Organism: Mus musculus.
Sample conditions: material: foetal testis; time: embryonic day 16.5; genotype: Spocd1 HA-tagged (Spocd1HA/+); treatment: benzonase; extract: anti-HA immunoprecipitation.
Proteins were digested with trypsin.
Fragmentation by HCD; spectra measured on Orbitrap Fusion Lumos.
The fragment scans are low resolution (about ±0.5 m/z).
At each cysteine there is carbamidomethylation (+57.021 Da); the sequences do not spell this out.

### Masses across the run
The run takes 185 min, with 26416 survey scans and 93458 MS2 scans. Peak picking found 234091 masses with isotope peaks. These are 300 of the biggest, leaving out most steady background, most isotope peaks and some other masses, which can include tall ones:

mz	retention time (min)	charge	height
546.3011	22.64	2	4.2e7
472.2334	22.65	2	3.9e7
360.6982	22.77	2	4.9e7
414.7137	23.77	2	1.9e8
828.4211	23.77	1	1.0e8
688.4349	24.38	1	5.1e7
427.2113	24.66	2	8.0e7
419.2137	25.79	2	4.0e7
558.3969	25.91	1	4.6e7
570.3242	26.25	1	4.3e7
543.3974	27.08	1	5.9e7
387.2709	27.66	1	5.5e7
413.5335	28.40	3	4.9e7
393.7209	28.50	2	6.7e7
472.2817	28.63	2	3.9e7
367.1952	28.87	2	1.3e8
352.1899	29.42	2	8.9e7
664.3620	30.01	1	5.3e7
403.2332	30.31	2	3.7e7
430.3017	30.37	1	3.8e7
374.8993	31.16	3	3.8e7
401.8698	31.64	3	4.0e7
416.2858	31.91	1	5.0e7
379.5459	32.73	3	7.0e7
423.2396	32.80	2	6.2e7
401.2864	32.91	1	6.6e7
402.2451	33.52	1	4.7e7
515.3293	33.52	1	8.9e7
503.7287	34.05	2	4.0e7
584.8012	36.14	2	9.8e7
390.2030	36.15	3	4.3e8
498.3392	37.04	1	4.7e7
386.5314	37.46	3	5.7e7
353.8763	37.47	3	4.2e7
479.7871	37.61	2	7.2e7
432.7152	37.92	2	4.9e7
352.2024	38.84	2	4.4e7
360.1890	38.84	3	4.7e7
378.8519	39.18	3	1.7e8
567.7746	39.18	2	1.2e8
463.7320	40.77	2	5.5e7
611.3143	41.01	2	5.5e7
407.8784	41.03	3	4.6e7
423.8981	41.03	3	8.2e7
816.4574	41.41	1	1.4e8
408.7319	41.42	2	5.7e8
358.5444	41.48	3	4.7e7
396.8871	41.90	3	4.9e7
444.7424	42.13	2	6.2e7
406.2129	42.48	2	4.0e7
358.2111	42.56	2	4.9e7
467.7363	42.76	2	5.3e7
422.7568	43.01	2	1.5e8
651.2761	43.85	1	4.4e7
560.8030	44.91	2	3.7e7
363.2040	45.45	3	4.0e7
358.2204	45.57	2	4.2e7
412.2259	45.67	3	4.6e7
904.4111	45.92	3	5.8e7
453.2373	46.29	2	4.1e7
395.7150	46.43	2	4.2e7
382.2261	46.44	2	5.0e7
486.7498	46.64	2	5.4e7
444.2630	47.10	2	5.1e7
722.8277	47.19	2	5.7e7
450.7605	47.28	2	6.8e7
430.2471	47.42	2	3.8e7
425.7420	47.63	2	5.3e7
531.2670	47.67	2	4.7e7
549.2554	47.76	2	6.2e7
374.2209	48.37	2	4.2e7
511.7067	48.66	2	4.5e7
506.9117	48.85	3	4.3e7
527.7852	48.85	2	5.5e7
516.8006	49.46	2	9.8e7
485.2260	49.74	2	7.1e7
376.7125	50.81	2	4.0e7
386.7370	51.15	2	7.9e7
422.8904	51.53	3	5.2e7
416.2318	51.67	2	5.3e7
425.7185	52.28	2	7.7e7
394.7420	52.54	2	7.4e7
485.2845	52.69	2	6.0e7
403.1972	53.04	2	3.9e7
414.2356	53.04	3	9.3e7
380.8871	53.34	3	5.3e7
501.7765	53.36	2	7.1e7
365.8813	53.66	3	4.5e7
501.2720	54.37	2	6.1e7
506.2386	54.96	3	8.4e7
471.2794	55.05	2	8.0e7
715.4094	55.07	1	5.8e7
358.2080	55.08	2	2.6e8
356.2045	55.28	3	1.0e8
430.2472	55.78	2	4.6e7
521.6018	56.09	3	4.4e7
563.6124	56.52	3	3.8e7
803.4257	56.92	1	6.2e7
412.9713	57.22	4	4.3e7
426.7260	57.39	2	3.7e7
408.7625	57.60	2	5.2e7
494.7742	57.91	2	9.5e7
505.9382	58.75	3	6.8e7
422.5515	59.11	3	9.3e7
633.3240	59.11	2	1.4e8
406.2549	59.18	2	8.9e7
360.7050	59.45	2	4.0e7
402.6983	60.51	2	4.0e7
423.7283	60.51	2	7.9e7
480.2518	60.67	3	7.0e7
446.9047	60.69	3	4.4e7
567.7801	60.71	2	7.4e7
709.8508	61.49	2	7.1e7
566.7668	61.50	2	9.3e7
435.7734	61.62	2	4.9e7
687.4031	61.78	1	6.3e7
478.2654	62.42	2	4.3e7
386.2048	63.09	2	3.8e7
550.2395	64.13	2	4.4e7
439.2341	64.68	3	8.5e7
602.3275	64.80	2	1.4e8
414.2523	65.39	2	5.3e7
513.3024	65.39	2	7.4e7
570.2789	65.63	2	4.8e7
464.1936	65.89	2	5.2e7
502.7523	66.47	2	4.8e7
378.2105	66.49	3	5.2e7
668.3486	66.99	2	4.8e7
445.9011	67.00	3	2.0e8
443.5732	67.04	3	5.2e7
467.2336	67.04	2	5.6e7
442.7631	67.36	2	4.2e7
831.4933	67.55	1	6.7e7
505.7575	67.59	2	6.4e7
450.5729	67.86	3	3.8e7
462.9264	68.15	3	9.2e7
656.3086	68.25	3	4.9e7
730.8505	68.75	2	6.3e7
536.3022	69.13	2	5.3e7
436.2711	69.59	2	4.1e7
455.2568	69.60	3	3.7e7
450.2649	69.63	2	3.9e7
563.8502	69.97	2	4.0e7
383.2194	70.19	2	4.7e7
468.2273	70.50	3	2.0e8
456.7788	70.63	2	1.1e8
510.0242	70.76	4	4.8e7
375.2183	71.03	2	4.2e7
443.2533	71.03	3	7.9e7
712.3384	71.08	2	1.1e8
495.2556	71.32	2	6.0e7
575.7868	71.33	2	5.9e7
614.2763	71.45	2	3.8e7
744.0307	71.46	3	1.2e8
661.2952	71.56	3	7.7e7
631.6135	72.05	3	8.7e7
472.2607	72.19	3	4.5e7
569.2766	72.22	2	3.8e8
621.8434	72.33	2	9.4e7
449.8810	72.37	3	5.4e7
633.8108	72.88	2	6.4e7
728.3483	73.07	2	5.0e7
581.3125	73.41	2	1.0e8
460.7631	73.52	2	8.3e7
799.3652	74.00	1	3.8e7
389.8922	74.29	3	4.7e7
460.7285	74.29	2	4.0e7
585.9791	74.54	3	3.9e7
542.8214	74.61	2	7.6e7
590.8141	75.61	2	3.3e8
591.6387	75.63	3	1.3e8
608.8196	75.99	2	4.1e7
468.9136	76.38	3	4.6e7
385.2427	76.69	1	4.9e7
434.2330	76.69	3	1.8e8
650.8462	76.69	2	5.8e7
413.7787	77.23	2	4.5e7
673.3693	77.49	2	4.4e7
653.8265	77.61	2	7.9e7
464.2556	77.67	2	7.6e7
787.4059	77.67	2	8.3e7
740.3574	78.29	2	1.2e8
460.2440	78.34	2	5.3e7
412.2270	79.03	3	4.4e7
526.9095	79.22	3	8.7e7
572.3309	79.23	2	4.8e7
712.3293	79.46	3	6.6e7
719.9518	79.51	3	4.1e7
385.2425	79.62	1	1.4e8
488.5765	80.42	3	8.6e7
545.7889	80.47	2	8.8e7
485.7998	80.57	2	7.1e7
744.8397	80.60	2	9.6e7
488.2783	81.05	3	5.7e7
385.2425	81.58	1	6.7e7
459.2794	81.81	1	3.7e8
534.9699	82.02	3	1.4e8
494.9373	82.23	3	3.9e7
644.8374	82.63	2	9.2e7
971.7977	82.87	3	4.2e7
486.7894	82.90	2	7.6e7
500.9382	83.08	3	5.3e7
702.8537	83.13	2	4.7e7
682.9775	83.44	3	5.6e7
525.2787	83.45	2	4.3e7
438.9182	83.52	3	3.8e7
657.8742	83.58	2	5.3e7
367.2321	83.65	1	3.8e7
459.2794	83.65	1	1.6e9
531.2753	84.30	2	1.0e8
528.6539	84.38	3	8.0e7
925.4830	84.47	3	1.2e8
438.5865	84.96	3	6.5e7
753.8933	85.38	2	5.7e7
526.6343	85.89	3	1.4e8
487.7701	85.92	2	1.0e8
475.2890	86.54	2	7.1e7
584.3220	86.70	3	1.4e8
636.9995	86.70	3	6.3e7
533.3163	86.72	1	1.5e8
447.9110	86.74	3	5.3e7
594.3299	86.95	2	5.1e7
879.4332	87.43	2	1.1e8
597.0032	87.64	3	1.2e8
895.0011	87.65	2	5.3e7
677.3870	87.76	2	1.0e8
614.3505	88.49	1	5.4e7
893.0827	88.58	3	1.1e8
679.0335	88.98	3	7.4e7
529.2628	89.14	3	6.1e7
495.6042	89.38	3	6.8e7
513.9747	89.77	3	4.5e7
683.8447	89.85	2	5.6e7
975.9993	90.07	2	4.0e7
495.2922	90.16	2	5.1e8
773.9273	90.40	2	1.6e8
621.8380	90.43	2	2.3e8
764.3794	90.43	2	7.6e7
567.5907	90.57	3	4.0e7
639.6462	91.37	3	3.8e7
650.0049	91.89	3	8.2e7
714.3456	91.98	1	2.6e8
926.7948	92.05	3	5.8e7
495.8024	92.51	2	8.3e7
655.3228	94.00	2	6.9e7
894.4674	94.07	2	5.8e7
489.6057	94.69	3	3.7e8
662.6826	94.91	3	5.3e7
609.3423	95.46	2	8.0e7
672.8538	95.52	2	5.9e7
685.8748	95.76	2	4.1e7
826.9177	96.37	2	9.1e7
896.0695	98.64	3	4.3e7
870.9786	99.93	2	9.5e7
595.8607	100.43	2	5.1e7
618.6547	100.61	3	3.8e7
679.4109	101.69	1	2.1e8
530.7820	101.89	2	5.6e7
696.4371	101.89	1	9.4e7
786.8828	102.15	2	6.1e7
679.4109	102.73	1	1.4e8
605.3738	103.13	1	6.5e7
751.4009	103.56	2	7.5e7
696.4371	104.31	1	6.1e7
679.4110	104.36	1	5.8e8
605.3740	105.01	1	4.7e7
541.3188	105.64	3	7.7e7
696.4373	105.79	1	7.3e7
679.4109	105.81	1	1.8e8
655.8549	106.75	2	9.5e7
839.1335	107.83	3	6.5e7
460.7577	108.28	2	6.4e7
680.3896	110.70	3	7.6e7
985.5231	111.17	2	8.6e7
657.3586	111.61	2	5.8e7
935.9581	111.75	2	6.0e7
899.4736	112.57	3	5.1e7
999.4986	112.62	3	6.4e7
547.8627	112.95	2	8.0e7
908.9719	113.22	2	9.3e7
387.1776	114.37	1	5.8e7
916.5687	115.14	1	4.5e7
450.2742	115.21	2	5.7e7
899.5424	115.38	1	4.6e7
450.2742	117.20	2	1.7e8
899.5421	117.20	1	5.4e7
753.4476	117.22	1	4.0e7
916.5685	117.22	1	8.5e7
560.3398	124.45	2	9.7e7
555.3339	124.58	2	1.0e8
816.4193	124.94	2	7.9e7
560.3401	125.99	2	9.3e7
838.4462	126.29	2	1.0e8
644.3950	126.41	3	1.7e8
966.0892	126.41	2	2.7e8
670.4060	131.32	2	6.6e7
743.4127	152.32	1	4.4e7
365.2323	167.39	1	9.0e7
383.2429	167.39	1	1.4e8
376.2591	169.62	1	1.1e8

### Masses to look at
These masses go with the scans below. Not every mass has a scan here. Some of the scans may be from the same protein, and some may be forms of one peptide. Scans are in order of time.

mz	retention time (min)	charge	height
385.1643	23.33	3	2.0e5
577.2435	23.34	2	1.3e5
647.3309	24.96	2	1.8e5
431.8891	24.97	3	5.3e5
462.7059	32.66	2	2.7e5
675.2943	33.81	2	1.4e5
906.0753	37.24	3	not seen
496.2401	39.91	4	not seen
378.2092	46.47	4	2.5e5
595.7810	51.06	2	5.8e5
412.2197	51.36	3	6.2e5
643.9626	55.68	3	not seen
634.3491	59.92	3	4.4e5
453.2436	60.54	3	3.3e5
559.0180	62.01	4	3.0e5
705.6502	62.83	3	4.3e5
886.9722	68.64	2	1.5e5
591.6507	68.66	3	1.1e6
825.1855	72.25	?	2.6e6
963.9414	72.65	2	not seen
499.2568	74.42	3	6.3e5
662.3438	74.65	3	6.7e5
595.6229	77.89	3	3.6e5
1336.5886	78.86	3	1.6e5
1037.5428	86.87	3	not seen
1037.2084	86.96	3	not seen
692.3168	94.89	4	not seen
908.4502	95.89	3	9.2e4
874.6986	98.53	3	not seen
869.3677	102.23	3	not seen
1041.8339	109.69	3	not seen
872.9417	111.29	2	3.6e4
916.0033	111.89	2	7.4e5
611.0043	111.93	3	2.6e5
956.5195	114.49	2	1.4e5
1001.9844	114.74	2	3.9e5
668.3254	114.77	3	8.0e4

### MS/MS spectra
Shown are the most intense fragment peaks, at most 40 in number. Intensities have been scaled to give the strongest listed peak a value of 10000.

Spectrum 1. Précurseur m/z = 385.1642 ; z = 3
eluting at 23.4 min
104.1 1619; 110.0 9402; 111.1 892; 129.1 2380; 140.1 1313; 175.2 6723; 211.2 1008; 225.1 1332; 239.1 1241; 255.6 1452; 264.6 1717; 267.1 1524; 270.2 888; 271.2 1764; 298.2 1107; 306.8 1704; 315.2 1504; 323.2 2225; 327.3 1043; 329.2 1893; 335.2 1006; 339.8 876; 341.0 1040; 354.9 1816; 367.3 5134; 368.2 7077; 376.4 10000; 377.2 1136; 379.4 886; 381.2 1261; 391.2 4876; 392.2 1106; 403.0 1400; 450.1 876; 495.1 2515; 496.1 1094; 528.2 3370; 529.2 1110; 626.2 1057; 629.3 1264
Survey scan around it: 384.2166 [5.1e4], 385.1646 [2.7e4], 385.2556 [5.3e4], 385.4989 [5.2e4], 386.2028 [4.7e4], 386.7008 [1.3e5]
Ranking:
#1 HENNMHSER - 99%
Source protein: Zinc finger and BTB domain-containing protein 14 (Zbtb14, Q08376)
Marked peaks: 104.1: Imm-M | 110.0: Imm-H | 175.2: y1 | 239.1: a2 or b4-H2O++ | 264.6: y4++ | 267.1: b2 | 379.4: precursor-H2O+++ | 381.2: b3 | 391.2: y3 | 392.2: y3 13C | 495.1: b4 | 496.1: b4 13C | 528.2: y4 | 529.2: y4 13C | 626.2: b5

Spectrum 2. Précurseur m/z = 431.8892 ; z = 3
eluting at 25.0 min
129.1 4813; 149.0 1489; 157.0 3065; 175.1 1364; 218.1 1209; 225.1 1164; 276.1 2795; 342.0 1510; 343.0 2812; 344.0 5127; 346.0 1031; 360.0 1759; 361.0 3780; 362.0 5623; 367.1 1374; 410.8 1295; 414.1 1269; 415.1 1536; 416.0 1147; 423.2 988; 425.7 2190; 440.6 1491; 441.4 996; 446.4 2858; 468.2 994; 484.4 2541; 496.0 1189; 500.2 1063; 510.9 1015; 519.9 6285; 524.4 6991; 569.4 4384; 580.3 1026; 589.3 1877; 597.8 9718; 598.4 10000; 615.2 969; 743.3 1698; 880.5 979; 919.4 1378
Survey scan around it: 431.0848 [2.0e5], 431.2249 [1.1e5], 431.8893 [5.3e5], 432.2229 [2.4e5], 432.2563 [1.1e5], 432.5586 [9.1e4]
Ranking:
#1 VGVASHKDSHKE - 99%
Source protein: Protein S100-A8 (S100a8, P27005)
Marked peaks: 129.1: a2 | 157.0: b2 | 276.1: y2 | 414.1: b5 | 440.6: y7++ | 441.4: b9++ | 484.4: y8++ | 500.2: y4 | 510.9: y9-H2O++ | 519.9: y9++ | 569.4: y10++ | 597.8: y11++ | 615.2: y5 | 743.3: y6 | 880.5: y7

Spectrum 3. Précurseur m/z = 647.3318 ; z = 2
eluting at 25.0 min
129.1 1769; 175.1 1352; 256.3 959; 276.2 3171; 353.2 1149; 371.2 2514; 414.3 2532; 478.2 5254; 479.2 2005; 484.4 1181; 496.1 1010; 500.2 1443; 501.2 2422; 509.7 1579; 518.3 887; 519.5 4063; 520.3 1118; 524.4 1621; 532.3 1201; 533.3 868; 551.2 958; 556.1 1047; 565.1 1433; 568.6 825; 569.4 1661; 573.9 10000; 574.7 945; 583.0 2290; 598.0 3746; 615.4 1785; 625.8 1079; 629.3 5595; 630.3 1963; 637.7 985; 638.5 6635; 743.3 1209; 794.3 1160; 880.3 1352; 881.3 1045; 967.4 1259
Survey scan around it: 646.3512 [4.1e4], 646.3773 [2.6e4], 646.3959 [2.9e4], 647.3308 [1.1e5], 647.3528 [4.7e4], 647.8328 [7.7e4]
Same neutral mass as scan 2, at another charge and at about the same time. Recurring here: that scan's b5, y2, y4, y6, y7, y8++, y10++ and y11++.
Ranking:
#1 VGVASHKDSHKE - 99%
Source protein: Protein S100-A8 (S100a8, P27005)
Marked peaks: 129.1: a2 | 256.3: b3 | 276.2: y2 | 414.3: b5 | 484.4: y8++ | 500.2: y4 | 551.2: b6 | 569.4: y10++ | 573.9: b11++ | 598.0: y11++ | 638.5: precursor-H2O++ | 743.3: y6 | 794.3: b8 | 880.3: y7 | 967.4: y8

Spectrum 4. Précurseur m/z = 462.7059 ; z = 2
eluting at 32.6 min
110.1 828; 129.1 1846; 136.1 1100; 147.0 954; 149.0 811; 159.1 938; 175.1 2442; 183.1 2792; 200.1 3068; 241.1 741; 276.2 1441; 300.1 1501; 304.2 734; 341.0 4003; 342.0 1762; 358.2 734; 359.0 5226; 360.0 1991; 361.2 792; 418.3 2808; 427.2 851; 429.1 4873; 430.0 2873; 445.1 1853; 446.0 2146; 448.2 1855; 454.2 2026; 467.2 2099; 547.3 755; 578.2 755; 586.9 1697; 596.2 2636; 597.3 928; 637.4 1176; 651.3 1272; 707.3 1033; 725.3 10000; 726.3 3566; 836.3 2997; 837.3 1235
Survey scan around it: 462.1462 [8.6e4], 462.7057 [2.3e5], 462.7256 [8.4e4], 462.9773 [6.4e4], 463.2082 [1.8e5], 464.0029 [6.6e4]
Ranking:
#1 AQEEYER - 99%
Source protein: Thyroid transcription factor 1-associated protein 26 (Ccdc59, Q8R2N0) (or a close relative)
Marked peaks: 136.1: Imm-Y | 175.1: y1 | 183.1: b2-NH3 | 200.1: b2 | 304.2: y2 | 418.3: y6-H2O++ | 427.2: y6++ | 467.2: y3 | 578.2: y4-H2O | 596.2: y4 | 597.3: y4 13C | 707.3: y5-H2O | 725.3: y5 | 726.3: y5 13C | 836.3: y6-NH3 | 837.3: y6-NH3 13C

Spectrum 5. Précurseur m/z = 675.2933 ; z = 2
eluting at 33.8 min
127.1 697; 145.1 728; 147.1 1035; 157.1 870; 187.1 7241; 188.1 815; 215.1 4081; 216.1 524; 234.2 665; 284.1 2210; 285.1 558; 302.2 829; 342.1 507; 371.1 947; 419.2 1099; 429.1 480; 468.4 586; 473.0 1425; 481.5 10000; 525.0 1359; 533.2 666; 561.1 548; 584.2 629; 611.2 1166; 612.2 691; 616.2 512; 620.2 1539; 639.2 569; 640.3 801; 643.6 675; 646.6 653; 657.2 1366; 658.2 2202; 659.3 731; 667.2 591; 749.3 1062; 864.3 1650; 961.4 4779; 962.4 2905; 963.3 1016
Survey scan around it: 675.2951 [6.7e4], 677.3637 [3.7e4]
Ranking:
#1 DVSSPDESNGQSK - 99%
Source protein: Zinc finger and BTB domain-containing protein 14 (Zbtb14, Q08376)
Marked peaks: 147.1: y1 | 187.1: a2 | 215.1: b2 | 234.2: y2 | 284.1: b3-H2O | 302.2: b3 | 371.1: b4-H2O | 419.2: y4 | 481.5: y9++ | 525.0: y10++ | 533.2: y5 | 620.2: y6 | 749.3: y7 | 864.3: y8 | 961.4: y9 | 962.4: y9 13C

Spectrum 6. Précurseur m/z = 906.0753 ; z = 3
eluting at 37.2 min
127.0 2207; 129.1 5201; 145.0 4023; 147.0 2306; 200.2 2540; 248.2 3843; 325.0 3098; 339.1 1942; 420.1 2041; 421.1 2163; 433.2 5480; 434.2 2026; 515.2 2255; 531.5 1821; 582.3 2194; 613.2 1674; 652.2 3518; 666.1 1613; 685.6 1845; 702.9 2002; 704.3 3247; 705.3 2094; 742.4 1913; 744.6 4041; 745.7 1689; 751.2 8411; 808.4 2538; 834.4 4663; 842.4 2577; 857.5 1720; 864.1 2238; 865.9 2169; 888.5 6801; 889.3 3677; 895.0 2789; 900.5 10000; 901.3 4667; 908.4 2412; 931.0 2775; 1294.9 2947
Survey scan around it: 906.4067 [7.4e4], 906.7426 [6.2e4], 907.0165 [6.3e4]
Ranking:
#1 KAQGGQASEEGADRN[+0.9840]GGPGEDAAEGQTK - 40%
Source protein: Cell growth-regulating nucleolar protein (Lyar, Q08288), if the peptide is right
Marked peaks: 129.1: y1-H2O | 147.0: y1 | 200.2: b2 | 248.2: y2 | 433.2: y4 | 434.2: y4 13C | 704.3: y7 | 744.6: y15++ | 751.2: b15++ | 865.9: y18++ | 1294.9: y27++

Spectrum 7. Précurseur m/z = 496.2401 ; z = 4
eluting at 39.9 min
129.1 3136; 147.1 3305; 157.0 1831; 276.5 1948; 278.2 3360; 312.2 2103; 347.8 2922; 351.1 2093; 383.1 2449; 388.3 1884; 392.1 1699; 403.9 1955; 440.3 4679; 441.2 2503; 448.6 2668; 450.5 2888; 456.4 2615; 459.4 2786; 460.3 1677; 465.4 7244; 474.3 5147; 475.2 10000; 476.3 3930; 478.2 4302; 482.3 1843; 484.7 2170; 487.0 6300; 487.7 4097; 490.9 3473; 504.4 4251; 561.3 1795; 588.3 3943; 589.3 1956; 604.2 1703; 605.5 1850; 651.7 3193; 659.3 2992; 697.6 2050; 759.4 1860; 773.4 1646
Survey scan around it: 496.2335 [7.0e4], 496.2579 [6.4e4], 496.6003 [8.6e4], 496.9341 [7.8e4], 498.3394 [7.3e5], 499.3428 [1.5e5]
Ranking:
#1 HYNHAAANQNSNAISNVR selected as M+1 - 99%
Source protein: USP6 N-terminal-like protein (Usp6nl, Q80XC3)
Marked peaks: 157.0: y1-H2O | 276.5: b4++ | 312.2: b5++ | 347.8: b6++ | 383.1: b7++ | 388.3: y3 | 440.3: b8++ | 465.4: b13+++ | 475.2: y4 | 476.3: y4 13C | 487.7: y9++ | 504.4: b9++ | 561.3: b10++ | 588.3: y5 | 589.3: y5 13C | 659.3: y6 | 697.6: b13++ | 773.4: y7

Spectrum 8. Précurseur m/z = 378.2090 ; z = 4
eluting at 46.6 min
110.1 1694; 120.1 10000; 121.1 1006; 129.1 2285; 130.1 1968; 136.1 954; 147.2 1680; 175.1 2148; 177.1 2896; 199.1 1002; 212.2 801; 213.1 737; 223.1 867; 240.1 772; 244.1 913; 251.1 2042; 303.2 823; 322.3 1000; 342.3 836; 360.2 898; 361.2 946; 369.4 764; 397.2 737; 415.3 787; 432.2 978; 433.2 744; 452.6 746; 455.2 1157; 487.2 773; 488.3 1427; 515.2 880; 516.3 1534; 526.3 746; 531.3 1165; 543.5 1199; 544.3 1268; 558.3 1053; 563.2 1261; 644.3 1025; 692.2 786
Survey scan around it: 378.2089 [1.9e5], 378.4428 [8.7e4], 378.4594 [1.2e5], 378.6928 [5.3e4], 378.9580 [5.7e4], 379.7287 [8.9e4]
Ranking:
#1 GFTTQAHLKEHLK - 98%
Source protein: Zinc finger and BTB domain-containing protein 14 (Zbtb14, Q08376)
Marked peaks: 110.1: Imm-H | 120.1: Imm-F | 129.1: y1-H2O | 147.2: y1 | 177.1: a2 | 199.1: y3++ | 397.2: y3 | 452.6: y7++ | 488.3: y8++ | 526.3: y4

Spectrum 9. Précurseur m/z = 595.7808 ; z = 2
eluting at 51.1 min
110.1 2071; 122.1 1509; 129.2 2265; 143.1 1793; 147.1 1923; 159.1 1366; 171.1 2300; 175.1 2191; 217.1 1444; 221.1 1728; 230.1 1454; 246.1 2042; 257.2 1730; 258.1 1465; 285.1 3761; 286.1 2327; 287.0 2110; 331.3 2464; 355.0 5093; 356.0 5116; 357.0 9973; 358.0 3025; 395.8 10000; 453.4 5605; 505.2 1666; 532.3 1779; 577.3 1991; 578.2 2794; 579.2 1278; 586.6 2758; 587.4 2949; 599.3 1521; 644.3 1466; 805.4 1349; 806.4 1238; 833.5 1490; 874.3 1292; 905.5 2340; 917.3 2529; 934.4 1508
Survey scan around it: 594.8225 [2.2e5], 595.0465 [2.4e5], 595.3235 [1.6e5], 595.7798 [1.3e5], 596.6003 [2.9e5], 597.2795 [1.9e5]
Ranking: not identified

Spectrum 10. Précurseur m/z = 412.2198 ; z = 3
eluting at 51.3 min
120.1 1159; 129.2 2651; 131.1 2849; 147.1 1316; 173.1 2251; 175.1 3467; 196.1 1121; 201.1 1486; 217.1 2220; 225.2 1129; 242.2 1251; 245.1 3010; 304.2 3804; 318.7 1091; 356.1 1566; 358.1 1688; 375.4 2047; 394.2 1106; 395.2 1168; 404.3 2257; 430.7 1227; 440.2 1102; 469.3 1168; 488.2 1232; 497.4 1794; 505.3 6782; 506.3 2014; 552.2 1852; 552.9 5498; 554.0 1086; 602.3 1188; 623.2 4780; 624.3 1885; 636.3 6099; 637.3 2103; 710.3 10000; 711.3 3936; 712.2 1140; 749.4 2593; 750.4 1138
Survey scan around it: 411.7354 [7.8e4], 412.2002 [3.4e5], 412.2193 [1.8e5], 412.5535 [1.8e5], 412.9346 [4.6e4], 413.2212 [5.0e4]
Ranking:
#1 LQDELMTTKR - 99%
Source protein: Protein phosphatase 1 regulatory subunit 21 (Ppp1r21, Q3TDD9)
Marked peaks: 175.1: y1 | 242.2: b2 | 318.7: y5++ | 375.4: y6++ | 404.3: y3 | 440.2: y7++ | 488.2: y4-NH3 or y8-H2O++ | 497.4: y8++ | 505.3: y4 | 506.3: y4 13C | 636.3: y5 | 637.3: y5 13C | 749.4: y6 | 750.4: y6 13C

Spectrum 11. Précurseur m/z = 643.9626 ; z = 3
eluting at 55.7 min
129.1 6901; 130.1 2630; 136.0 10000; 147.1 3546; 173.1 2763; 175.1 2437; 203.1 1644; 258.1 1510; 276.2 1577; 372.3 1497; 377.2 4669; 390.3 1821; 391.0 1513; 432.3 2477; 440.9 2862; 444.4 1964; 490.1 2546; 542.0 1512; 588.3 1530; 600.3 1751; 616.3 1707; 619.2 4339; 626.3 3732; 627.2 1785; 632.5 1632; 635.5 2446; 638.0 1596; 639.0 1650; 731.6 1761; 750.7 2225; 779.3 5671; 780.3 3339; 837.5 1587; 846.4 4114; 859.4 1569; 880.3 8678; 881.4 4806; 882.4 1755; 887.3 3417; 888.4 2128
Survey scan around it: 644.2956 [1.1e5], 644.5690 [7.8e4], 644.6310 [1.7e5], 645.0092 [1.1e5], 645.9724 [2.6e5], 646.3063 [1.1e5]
Ranking:
#1 TTKTPEDGGYTCEITEK - 99%
Source protein: a variant or close relative of Microtubule-associated protein 1B (Map1b, P14873)
Marked peaks: 129.1: y1-H2O | 136.0: Imm-Y | 147.1: y1 | 175.1: a2 | 203.1: b2 | 258.1: y2-H2O | 276.2: y2 | 377.2: y3 | 390.3: y6++ | 432.3: b4 | 440.9: y7++ | 444.4: b9++ | 490.1: y4 | 619.2: y5 | 638.0: precursor-H2O+++ | 779.3: y6 | 780.3: y6 13C | 880.3: y7 | 881.4: y7 13C | 887.3: b9 | 888.4: b9 13C

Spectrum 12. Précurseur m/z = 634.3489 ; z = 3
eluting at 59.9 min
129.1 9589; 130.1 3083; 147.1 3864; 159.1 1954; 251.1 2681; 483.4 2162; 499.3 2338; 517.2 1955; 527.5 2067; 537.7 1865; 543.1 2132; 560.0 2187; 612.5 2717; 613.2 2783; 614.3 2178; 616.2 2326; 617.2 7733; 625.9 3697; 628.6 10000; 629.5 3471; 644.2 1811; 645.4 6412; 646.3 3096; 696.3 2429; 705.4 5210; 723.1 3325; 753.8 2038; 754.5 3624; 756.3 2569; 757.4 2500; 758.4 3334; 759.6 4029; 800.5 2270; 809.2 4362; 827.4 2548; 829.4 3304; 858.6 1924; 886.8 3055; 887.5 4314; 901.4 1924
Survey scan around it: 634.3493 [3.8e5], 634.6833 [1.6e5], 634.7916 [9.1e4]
Ranking:
#1 KGVVDEQASSAALKEQLK - 99%
Source protein: Protein phosphatase 1 regulatory subunit 21 (Ppp1r21, Q3TDD9)
Marked peaks: 129.1: y1-H2O | 147.1: y1 | 499.3: b5 or y4-H2O | 517.2: y4 | 537.7: y10++ | 645.4: y5 | 646.3: y5 13C | 756.3: b7 | 758.4: y6 | 759.6: y14++ | 809.2: y15++ | 827.4: b8 | 829.4: y7 | 858.6: y16++ | 886.8: y17++

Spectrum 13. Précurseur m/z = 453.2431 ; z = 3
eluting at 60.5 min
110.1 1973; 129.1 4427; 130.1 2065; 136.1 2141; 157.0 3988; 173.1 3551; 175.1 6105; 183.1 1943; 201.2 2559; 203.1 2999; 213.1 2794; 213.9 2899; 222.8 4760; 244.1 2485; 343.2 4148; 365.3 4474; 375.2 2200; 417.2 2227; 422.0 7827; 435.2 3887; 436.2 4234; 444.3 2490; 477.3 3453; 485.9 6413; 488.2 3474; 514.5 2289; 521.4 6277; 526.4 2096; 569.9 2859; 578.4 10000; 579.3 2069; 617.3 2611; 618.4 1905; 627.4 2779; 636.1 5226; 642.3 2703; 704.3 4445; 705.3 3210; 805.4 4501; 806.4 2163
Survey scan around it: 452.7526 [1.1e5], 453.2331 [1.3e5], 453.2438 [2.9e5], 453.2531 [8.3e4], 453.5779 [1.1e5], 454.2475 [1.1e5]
Ranking:
#1 SDNAQIVADIRR - 99%
Source protein: DNA-binding protein SMUBP-2 (Ighmbp2, P40694)
Marked peaks: 175.1: y1 | 203.1: b2 | 222.8: y3++ | 244.1: y6+++ | 365.3: y6++ | 422.0: y7++ | 444.3: y3 | 485.9: y8++ | 514.5: b10++ | 521.4: y9++ | 578.4: y10++ | 636.1: y11++

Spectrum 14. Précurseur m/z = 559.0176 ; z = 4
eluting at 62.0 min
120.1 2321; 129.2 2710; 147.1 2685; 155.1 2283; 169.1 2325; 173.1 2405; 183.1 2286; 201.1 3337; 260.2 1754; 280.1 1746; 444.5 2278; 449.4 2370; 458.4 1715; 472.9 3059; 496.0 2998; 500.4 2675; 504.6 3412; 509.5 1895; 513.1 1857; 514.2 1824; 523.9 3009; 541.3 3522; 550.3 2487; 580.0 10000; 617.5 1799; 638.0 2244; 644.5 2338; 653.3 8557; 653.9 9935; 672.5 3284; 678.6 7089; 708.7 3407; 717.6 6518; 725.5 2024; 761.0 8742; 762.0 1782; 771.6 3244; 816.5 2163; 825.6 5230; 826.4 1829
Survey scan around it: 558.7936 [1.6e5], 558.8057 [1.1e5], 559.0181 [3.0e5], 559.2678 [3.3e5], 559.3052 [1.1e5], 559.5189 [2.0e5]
Ranking:
#1 EAPASQESQFTDRYPEHLK - 90%
Source protein: Thyroid transcription factor 1-associated protein 26 (Ccdc59, Q8R2N0)
Marked peaks: 120.1: Imm-F | 129.2: y1-H2O | 147.1: y1 | 173.1: a2 | 183.1: b2-H2O | 201.1: b2 | 260.2: y2 | 280.1: b3-H2O | 580.0: y9++ | 644.5: y10-H2O++ | 653.3: y10++ | 678.6: y17+++ | 717.6: y11++ | 761.0: y12++ | 816.5: y13-H2O++ | 825.6: y13++

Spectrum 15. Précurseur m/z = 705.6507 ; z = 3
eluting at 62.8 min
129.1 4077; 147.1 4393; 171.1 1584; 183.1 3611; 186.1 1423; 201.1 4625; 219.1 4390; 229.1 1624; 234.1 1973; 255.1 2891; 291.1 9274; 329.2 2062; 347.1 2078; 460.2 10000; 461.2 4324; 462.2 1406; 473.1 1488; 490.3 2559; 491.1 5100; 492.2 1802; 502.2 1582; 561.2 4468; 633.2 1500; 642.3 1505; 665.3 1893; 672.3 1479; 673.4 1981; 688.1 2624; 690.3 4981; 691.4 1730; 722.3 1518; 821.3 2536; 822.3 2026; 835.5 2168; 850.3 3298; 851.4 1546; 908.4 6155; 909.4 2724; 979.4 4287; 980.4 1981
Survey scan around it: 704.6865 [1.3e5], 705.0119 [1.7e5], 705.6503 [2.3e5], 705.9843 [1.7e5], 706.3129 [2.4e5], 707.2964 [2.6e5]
Ranking:
#1 KVNCYGQEVESMETPESK - 99%
Source protein: Zinc finger and BTB domain-containing protein 14 (Zbtb14, Q08376)
Marked peaks: 129.1: y1-H2O | 147.1: y1 | 234.1: y2 | 460.2: y4 | 490.3: b8++ | 502.2: b4 | 561.2: y5 | 633.2: y11++ | 665.3: b5 | 672.3: y6-H2O | 673.4: y6-NH3 | 690.3: y6 | 691.4: y6 13C | 722.3: b6 | 821.3: y7 | 850.3: b7 | 851.4: b7 13C | 908.4: y8 | 909.4: y8 13C | 979.4: b8 | 980.4: b8 13C

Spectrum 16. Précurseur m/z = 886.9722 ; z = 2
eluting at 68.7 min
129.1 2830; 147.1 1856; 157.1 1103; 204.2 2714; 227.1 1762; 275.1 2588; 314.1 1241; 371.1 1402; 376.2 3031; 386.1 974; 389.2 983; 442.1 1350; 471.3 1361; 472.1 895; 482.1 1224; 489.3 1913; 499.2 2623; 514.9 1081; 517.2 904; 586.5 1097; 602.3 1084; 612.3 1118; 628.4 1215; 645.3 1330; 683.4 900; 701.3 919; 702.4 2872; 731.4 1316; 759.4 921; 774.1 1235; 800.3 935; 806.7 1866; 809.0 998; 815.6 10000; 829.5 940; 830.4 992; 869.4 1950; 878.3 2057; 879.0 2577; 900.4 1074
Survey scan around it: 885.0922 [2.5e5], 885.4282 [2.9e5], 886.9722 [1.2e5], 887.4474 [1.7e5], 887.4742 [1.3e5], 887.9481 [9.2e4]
Relative to scan 12, this peptide measures about 128.10 Da lighter. Recurring here: scan 12's y1, y4, y5, y7, y14++ and y15++.
Ranking:
#1 GVVDEQASSAALKEQLK - 99%
Source protein: Protein phosphatase 1 regulatory subunit 21 (Ppp1r21, Q3TDD9)
Marked peaks: 129.1: a2 or y1-H2O | 147.1: y1 | 157.1: b2 | 371.1: b4 | 517.2: y4 | 628.4: b6 or y5-NH3 | 645.3: y5 | 759.4: y14++ | 809.0: y15++ | 829.5: y7

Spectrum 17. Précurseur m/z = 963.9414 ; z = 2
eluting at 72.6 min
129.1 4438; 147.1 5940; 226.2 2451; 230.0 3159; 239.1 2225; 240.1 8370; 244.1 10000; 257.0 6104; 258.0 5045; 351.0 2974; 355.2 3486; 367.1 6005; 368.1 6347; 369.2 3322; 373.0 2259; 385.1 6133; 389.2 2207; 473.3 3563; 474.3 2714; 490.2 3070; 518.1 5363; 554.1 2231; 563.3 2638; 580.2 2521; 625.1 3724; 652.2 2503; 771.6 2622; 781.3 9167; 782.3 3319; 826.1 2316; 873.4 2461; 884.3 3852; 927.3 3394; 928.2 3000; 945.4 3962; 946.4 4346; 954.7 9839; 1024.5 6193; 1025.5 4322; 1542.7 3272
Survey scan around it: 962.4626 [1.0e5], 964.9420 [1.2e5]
Ranking:
#1 QQQPCMEPPESQLEPK selected as M+1 - 90%
Source protein: Zinc finger protein 512 (Znf512, Q69Z99)
Marked peaks: 129.1: y1-H2O | 147.1: y1 | 226.2: y2-H2O | 239.1: b2-H2O | 240.1: b2-NH3 | 244.1: y2 | 257.0: b2 | 355.2: y3-H2O | 367.1: b3-H2O | 368.1: b3-NH3 | 373.0: y3 | 385.1: b3 | 625.1: b5-NH3 | 771.6: y13++ | 884.3: b7-H2O | 927.3: y8 | 954.7: precursor-H2O++ | 1024.5: y9 | 1025.5: y9 13C

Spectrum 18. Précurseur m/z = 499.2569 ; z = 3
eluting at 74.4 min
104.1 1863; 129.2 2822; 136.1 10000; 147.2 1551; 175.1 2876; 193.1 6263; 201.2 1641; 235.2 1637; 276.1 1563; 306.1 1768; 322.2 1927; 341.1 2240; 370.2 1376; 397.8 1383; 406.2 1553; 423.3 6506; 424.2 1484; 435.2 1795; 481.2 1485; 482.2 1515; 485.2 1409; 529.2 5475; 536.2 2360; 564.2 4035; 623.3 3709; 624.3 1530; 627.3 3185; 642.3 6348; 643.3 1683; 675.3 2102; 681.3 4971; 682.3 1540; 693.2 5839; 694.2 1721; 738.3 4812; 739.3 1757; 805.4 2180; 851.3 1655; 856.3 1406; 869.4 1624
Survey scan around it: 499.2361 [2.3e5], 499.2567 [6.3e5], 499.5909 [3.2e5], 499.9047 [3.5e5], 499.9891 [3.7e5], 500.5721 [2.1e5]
Ranking:
#1 KLQQEMDSLTFR - 99%
Source protein: Protein phosphatase 1 regulatory subunit 21 (Ppp1r21, Q3TDD9)
Marked peaks: 104.1: Imm-M | 175.1: y1 | 322.2: y2 | 370.2: b3 or y6++ | 406.2: y3-NH3 | 423.3: y3 | 424.2: y3 13C | 435.2: y7++ | 536.2: y4 | 564.2: y9++ | 623.3: y5 | 624.3: y5 13C | 627.3: b5 | 675.3: y11-H2O++ | 738.3: y6 | 739.3: y6 13C | 851.3: y7-H2O | 856.3: b7-NH3 | 869.4: y7

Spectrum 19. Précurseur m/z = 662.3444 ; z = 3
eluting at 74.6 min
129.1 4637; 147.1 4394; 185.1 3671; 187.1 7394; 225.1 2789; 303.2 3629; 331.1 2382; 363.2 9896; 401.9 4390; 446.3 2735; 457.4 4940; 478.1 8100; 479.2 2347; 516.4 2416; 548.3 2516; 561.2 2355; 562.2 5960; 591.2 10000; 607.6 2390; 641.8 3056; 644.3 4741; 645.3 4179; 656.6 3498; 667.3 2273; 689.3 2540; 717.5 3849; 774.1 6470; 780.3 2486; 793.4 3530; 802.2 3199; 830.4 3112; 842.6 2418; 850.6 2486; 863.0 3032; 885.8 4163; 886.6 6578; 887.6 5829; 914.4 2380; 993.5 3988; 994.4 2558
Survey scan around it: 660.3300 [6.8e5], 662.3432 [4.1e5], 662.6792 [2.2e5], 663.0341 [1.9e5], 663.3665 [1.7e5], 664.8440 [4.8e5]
Ranking:
#1 TLSHLDISSNDLKDEGLK - 99%
Source protein: NLR family, pyrin domain containing 4F (Nlrp4f, L7N1W9)
Marked peaks: 129.1: y1-H2O | 147.1: y1 | 187.1: a2 | 401.9: y7++ | 446.3: y4 | 478.1: b9++ | 516.4: y9++ or y14+++ | 561.2: y5 | 562.2: y15+++ | 591.2: y16+++ | 656.6: precursor-H2O+++ | 667.3: b6 | 689.3: y6 | 717.5: y13++ | 774.1: y14++ | 780.3: b7 | 802.2: y7 | 842.6: y15++ | 885.8: y16++

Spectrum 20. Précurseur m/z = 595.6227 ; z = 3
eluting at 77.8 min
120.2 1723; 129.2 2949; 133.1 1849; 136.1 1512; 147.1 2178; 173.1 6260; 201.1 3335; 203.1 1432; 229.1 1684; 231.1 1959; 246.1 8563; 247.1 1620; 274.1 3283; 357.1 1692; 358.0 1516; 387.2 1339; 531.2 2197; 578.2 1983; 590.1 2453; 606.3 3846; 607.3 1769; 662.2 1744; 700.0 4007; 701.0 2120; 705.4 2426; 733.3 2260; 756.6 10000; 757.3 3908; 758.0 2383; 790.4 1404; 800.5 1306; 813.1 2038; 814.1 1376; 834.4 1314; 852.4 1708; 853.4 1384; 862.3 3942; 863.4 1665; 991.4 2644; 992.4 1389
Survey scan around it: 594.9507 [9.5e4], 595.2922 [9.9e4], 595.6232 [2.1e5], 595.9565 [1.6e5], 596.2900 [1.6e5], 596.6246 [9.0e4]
Ranking:
#1 CLLCEKEFVSESGVK - 99%
Source protein: Zinc finger protein 512 (Znf512, Q69Z99)
Marked peaks: 120.2: Imm-F | 129.2: y1-H2O | 133.1: a1 | 147.1: y1 | 229.1: y2-NH3 | 246.1: y2 or a2 | 274.1: b2 | 387.2: b3 | 606.3: y6 | 607.3: y6 13C | 700.0: y12++ | 705.4: y7 | 733.3: b12-NH3++ or b12-H2O++ | 756.6: y13++ | 813.1: y14++ | 834.4: y8-H2O | 852.4: y8

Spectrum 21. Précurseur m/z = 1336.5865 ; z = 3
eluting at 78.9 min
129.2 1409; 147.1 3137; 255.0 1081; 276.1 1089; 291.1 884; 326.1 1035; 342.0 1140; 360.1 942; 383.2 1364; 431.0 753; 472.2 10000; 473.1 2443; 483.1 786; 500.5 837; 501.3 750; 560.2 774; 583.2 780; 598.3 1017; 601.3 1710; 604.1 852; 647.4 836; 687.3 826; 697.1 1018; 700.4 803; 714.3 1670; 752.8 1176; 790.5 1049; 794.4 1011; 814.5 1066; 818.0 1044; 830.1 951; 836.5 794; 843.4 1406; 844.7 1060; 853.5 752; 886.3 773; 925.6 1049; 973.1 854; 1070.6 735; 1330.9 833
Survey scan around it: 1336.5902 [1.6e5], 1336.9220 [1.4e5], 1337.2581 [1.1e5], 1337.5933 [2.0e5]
Ranking:
#1 ETEVSKGSAESPDEGITTTEGEGECEQTPEELEPVEK - 90%
Source protein: Microtubule-associated protein 1B (Map1b, P14873)
Marked peaks: 147.1: y1 | 276.1: y2 | 342.0: b3-H2O | 360.1: b3 | 472.2: y4 | 473.1: y4 13C | 583.2: y5-H2O | 601.3: y5 | 752.8: b15++ | 794.4: y13++ | 843.4: y7 | 1330.9: precursor-H2O+++

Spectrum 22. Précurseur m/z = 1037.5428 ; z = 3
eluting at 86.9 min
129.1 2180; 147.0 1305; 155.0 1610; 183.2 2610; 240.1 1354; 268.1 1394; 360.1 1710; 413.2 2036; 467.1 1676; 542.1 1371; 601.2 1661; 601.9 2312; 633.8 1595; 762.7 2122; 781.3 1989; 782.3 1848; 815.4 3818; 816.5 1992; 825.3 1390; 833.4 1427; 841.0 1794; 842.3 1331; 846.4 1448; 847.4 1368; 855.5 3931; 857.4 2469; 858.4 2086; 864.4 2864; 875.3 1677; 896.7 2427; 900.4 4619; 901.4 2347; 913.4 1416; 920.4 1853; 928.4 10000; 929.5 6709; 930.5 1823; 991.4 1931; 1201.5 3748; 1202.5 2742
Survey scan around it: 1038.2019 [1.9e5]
Ranking:
#1 LRGTTSAQLPGLAQENATVPIASSQEEAAAK selected as M+1 - 90%
Source protein: Protein phosphatase 1 regulatory subunit 21 (Ppp1r21, Q3TDD9)
Marked peaks: 147.0: y1 | 360.1: y4 | 542.1: b11++ | 601.2: y6-NH3 or y12++ | 633.8: b13++ | 762.7: b15++ | 815.4: b8 | 816.5: b8 13C | 833.4: y8 | 846.4: b17-NH3++ or b17-H2O++ | 913.4: y18-H2O++ | 920.4: y9 | 928.4: b9 | 929.5: b9 13C | 991.4: y10 | 1201.5: y12 | 1202.5: y12 13C

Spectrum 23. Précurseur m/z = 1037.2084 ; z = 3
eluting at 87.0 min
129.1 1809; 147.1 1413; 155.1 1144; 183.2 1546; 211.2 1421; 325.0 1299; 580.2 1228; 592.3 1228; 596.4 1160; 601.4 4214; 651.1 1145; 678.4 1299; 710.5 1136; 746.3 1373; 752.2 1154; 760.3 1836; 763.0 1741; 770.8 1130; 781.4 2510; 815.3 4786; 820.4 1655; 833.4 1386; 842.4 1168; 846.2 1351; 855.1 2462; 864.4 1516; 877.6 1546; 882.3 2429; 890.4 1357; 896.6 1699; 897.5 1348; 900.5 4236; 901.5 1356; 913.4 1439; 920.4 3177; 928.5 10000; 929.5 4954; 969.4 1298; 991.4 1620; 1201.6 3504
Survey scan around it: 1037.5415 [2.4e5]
Ranking:
#1 LRGTTSAQLPGLAQENATVPIASSQEEAAAK - 90%
Source protein: Protein phosphatase 1 regulatory subunit 21 (Ppp1r21, Q3TDD9)
Marked peaks: 129.1: y1-H2O | 147.1: y1 | 601.4: y12++ | 651.1: y13++ | 746.3: y7 | 815.3: b8 | 833.4: y8 | 855.1: b17++ | 896.6: b18-H2O++ | 900.5: a9 | 913.4: y18-H2O++ | 920.4: y9 | 928.5: b9 | 929.5: b9 13C | 991.4: y10 | 1201.6: y12

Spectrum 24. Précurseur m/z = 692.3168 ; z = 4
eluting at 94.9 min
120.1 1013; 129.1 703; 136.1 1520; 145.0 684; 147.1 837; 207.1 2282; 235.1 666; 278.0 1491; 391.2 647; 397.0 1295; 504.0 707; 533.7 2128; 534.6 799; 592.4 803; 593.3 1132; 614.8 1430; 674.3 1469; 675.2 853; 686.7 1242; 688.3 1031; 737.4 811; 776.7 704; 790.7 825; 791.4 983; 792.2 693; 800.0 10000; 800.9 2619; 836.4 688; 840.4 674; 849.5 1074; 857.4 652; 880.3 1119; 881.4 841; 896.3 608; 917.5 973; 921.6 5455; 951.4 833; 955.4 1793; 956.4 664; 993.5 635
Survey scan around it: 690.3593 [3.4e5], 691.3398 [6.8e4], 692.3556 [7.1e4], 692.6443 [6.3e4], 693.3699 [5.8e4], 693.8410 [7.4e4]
Ranking:
#1 TAFEYLDDIVPENYTHEGSQGHSR selected as M+1 - 90%
Source protein: DNA-binding protein SMUBP-2 (Ighmbp2, P40694)
Marked peaks: 120.1: Imm-F | 136.1: Imm-Y | 145.0: a2 | 533.7: y14+++ | 686.7: y12++ | 688.3: b12-H2O++ | 800.0: y14++ | 849.5: y15++ | 857.4: y8 | 955.4: b8 | 956.4: b8 13C

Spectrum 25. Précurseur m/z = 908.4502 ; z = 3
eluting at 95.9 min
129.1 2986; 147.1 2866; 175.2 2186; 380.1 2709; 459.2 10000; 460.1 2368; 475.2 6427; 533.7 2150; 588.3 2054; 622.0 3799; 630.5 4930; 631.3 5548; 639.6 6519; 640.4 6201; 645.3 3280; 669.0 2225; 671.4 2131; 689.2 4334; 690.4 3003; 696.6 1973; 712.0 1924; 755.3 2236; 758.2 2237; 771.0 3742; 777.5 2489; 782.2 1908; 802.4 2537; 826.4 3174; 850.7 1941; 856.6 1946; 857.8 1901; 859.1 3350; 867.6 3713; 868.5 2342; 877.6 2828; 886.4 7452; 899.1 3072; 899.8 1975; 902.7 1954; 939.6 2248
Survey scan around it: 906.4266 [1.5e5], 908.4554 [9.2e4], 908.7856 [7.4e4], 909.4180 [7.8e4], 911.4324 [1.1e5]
Ranking:
#1 LRQLEDAIEDCTNAVKLDDTYIK - 90%
Source protein: DnaJ homolog subfamily C member 7 (Dnajc7, Q9QYI3)
Marked peaks: 129.1: y1-H2O | 147.1: y1 | 639.6: y5 | 755.3: b6 | 771.0: y13++ | 826.4: b7 | 867.6: y7 | 868.5: y7 13C | 902.7: precursor-H2O+++ | 939.6: b8

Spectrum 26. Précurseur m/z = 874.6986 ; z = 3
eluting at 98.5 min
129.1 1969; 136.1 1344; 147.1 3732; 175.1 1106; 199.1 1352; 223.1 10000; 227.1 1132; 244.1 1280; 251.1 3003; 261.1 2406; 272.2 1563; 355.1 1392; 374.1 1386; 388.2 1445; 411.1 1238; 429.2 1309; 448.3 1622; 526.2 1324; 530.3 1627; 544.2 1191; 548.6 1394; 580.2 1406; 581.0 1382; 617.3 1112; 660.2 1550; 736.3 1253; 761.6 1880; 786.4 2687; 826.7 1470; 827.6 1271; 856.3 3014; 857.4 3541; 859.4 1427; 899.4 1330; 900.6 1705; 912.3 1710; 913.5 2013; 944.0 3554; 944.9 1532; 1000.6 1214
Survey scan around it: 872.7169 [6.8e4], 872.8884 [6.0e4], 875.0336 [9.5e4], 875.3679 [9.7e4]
Ranking:
#1 SYEDQLSM[+15.9949]MSDHLCSMNETLSK - 60%
#2 SYEDQLSMM[+15.9949]SDHLCSMNETLSK - 25%
These differ only in where the modification sits.
Source protein: Protein phosphatase 1 regulatory subunit 21 (Ppp1r21, Q3TDD9)
Marked peaks (top candidate): 129.1: y1-H2O | 136.1: Imm-Y | 147.1: y1 | 223.1: a2 | 251.1: b2 | 448.3: y4 | 660.2: y11++ | 736.3: b6 | 761.6: y13++ | 826.7: y14++ | 857.4: b14++ | 900.6: y15++ | 944.0: y16++ | 1000.6: y17++

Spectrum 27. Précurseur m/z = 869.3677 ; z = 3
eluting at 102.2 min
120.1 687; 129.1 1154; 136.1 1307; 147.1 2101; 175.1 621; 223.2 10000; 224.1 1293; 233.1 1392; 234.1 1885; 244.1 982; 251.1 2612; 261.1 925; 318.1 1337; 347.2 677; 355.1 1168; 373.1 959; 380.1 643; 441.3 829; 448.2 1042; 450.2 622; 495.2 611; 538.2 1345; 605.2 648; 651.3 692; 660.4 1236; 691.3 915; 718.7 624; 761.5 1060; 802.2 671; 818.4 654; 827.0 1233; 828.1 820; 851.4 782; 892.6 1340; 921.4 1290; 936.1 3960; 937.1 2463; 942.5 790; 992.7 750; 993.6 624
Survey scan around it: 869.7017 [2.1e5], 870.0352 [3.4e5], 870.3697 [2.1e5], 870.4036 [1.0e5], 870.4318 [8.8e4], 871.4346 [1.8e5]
Ranking:
#1 SYEDQLSMMSDHLCSMNETLSK - 99%
Source protein: Protein phosphatase 1 regulatory subunit 21 (Ppp1r21, Q3TDD9)
Marked peaks: 129.1: y1-H2O | 136.1: Imm-Y | 147.1: y1 | 223.2: a2 | 233.1: b2-H2O | 234.1: y2 | 251.1: b2 | 347.2: y3 | 380.1: b3 | 448.2: y4 | 495.2: b4 | 605.2: b5-H2O | 651.3: y11-H2O++ | 660.4: y11++ | 691.3: y6 | 761.5: y13++ | 827.0: y14++ | 892.6: y15++ or b15++ | 936.1: y16++ | 992.7: y17++

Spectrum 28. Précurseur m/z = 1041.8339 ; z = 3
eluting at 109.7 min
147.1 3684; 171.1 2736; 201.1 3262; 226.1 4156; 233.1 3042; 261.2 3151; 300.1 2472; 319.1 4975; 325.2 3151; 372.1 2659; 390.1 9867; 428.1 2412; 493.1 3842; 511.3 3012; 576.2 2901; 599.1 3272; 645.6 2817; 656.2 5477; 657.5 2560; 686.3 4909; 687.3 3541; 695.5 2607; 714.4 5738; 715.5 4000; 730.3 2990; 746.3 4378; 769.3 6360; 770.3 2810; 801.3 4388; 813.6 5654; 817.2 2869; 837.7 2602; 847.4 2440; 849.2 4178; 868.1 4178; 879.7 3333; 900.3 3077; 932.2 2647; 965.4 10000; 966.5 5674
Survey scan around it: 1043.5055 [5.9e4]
Ranking:
#1 FIEPQVTGECQVAEVAGTAGNPVLYCSAR - 90%
Source protein: Sialidase-3 (Neu3, Q9JMH7)
Marked peaks: 233.1: a2 | 261.2: b2 | 372.1: b3-H2O | 390.1: b3 | 493.1: y4 | 656.2: y5 | 714.4: b6 | 730.3: b13++ | 769.3: y6 | 770.3: y6 13C | 879.7: b16++ | 965.4: y8 | 966.5: y8 13C

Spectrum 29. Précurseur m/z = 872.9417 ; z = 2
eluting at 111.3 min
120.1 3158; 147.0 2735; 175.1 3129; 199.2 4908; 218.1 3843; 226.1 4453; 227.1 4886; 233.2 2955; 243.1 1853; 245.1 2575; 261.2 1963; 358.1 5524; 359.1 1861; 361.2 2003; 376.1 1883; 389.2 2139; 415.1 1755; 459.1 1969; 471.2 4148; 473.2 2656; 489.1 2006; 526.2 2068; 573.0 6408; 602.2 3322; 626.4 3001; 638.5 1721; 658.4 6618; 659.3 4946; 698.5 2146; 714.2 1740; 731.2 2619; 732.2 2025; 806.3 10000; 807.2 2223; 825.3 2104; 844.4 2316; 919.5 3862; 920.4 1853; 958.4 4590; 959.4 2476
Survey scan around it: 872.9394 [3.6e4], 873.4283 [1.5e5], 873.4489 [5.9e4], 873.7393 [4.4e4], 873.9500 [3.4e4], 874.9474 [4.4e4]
Ranking: no peptide assigned

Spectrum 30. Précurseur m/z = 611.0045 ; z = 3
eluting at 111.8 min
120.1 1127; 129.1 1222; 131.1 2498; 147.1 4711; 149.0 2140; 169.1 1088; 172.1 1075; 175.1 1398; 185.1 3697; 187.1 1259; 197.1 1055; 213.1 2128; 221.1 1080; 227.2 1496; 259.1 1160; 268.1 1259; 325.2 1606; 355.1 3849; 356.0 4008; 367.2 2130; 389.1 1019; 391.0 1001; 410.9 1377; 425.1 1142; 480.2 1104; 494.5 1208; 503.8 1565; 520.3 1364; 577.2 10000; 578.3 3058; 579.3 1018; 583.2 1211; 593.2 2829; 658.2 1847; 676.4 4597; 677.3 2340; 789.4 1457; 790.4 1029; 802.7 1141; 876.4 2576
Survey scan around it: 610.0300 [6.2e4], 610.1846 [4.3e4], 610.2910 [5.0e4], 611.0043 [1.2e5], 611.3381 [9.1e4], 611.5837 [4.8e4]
Ranking:
#1 VLTEPVQSTSLVGMLTR - 99%
Source protein: Protein phosphatase 1 regulatory subunit 21 (Ppp1r21, Q3TDD9)
Marked peaks: 175.1: y1 | 185.1: a2 | 213.1: b2 | 259.1: y2-NH3 | 389.1: y3 | 425.1: b4-H2O | 480.2: y9-H2O++ | 520.3: y4 | 577.2: y5 | 676.4: y6 | 677.3: y6 13C | 789.4: y7 | 876.4: y8

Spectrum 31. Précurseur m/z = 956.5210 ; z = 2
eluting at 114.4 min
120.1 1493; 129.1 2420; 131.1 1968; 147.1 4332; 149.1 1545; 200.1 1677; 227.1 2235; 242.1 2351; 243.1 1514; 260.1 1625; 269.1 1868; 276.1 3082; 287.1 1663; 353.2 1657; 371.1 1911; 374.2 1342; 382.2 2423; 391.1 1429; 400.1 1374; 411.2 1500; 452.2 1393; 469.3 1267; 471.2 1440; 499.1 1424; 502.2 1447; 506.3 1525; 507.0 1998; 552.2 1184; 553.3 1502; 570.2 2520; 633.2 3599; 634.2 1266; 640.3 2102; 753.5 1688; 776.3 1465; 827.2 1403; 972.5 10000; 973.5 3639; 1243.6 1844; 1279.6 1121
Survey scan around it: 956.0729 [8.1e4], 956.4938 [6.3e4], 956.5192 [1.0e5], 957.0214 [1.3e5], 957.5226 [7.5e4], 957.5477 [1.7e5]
Ranking:
#1 AQSLVAVVGDPVALCSIGR - 90%
Source protein: Probable helicase with zinc finger domain (Helz, Q6DFV5)
Marked peaks: 200.1: b2 | 269.1: b3-H2O | 287.1: b3 | 382.2: b4-H2O | 400.1: b4 | 471.2: a5 | 499.1: b5 | 552.2: b6-H2O | 553.3: b6-NH3 | 570.2: b6 | 776.3: y7 | 972.5: y9 | 973.5: y9 13C | 1243.6: y12

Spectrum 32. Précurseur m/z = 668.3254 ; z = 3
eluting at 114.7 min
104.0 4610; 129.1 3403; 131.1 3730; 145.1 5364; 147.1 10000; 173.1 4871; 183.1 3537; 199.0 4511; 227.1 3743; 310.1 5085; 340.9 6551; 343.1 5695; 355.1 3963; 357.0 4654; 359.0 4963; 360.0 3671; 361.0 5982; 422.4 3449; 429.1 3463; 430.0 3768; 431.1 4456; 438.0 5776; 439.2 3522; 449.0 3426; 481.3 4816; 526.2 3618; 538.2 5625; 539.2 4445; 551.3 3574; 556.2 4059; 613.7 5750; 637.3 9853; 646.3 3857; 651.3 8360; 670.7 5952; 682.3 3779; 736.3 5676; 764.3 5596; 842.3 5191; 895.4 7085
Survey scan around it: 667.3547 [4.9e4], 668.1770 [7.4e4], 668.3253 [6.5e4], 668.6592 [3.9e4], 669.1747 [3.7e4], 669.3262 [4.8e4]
Ranking:
#1 TASGFISPLSAECMLQYK - 90%
Source protein: Protein phosphatase 1 regulatory subunit 21 (Ppp1r21, Q3TDD9)
Marked peaks: 104.0: Imm-M | 145.1: a2 | 147.1: y1 | 173.1: b2 | 310.1: y2 | 438.0: y3 or b9++ | 481.3: b10++ | 551.3: y4 | 670.7: y11++ | 682.3: y5 | 842.3: y6

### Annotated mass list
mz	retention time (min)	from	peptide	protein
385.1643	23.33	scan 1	HENNMHSER	Zbtb14
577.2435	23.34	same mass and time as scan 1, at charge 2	HENNMHSER	Zbtb14
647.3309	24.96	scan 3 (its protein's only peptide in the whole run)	VGVASHKDSHKE	S100a8 (rests on one peptide)
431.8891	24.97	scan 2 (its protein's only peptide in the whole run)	VGVASHKDSHKE	S100a8 (rests on one peptide)
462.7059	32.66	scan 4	AQEEYER	Ccdc59 (or a close relative)
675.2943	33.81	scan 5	DVSSPDESNGQSK	Zbtb14
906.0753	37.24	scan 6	KAQGGQASEEGADRN[+0.9840]GGPGEDAAEGQTK (only a guess)	Lyar, if the peptide is right
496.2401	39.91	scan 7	HYNHAAANQNSNAISNVR selected as M+1	Usp6nl
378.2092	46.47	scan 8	GFTTQAHLKEHLK	Zbtb14
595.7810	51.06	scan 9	not assigned	-
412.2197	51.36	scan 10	LQDELMTTKR	Ppp1r21
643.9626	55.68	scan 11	TTKTPEDGGYTCEITEK	a variant or close relative of Map1b
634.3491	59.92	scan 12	KGVVDEQASSAALKEQLK	Ppp1r21
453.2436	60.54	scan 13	SDNAQIVADIRR	Ighmbp2
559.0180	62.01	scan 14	EAPASQESQFTDRYPEHLK	Ccdc59
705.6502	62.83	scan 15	KVNCYGQEVESMETPESK	Zbtb14
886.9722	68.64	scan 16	GVVDEQASSAALKEQLK	Ppp1r21
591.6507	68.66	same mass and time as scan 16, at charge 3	GVVDEQASSAALKEQLK	Ppp1r21
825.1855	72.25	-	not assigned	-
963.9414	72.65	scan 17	QQQPCMEPPESQLEPK selected as M+1	Znf512
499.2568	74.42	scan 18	KLQQEMDSLTFR	Ppp1r21
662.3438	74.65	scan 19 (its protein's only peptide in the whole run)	TLSHLDISSNDLKDEGLK	Nlrp4f (rests on one peptide)
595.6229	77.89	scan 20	CLLCEKEFVSESGVK	Znf512
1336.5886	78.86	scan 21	ETEVSKGSAESPDEGITTTEGEGECEQTPEELEPVEK	Map1b
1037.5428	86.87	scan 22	LRGTTSAQLPGLAQENATVPIASSQEEAAAK selected as M+1	Ppp1r21
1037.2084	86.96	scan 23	LRGTTSAQLPGLAQENATVPIASSQEEAAAK	Ppp1r21
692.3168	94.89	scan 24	TAFEYLDDIVPENYTHEGSQGHSR selected as M+1	Ighmbp2
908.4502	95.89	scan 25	LRQLEDAIEDCTNAVKLDDTYIK	Dnajc7
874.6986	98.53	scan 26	SYEDQLSM[+15.9949]MSDHLCSMNETLSK (site uncertain)	Ppp1r21
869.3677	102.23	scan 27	SYEDQLSMMSDHLCSMNETLSK	Ppp1r21
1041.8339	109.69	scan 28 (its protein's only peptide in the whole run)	FIEPQVTGECQVAEVAGTAGNPVLYCSAR	Neu3 (rests on one peptide)
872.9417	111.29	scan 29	not assigned	-
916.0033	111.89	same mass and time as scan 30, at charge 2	VLTEPVQSTSLVGMLTR	Ppp1r21
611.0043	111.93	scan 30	VLTEPVQSTSLVGMLTR	Ppp1r21
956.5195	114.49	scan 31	AQSLVAVVGDPVALCSIGR	Helz
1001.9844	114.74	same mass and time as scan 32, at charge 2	TASGFISPLSAECMLQYK	Ppp1r21
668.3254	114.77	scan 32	TASGFISPLSAECMLQYK	Ppp1r21

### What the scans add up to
- Scans 1, 5, 8 and 15: 4 peptides of Zinc finger and BTB domain-containing protein 14 (Zbtb14, Q08376). These scans cover residues 129-141, 212-229, 313-325 and 407-415 of its 449 residues.
- Scans 4 and 14: 2 peptides of Thyroid transcription factor 1-associated protein 26 (Ccdc59, Q8R2N0). These scans cover residues 76-94 and 171-177 of its 240 residues. 1 of the peptides could also come from a close relative.
- Scans 10, 12, 16, 18, 22, 23, 26, 27, 30 and 32: 8 peptides of Protein phosphatase 1 regulatory subunit 21 (Ppp1r21, Q3TDD9). These scans cover residues 29-46, 54-65, 504-521, 604-651 and 727-758 of its 780 residues.
- Scans 11 and 21: 2 peptides of Microtubule-associated protein 1B (Map1b, P14873) or of its close relatives.
- Scans 13 and 24: 2 peptides of DNA-binding protein SMUBP-2 (Ighmbp2, P40694). These scans cover residues 286-297 and 637-660 of its 993 residues.
- Scans 17 and 20: 2 peptides of Zinc finger protein 512 (Znf512, Q69Z99). These scans cover residues 444-458 and 509-524 of its 562 residues.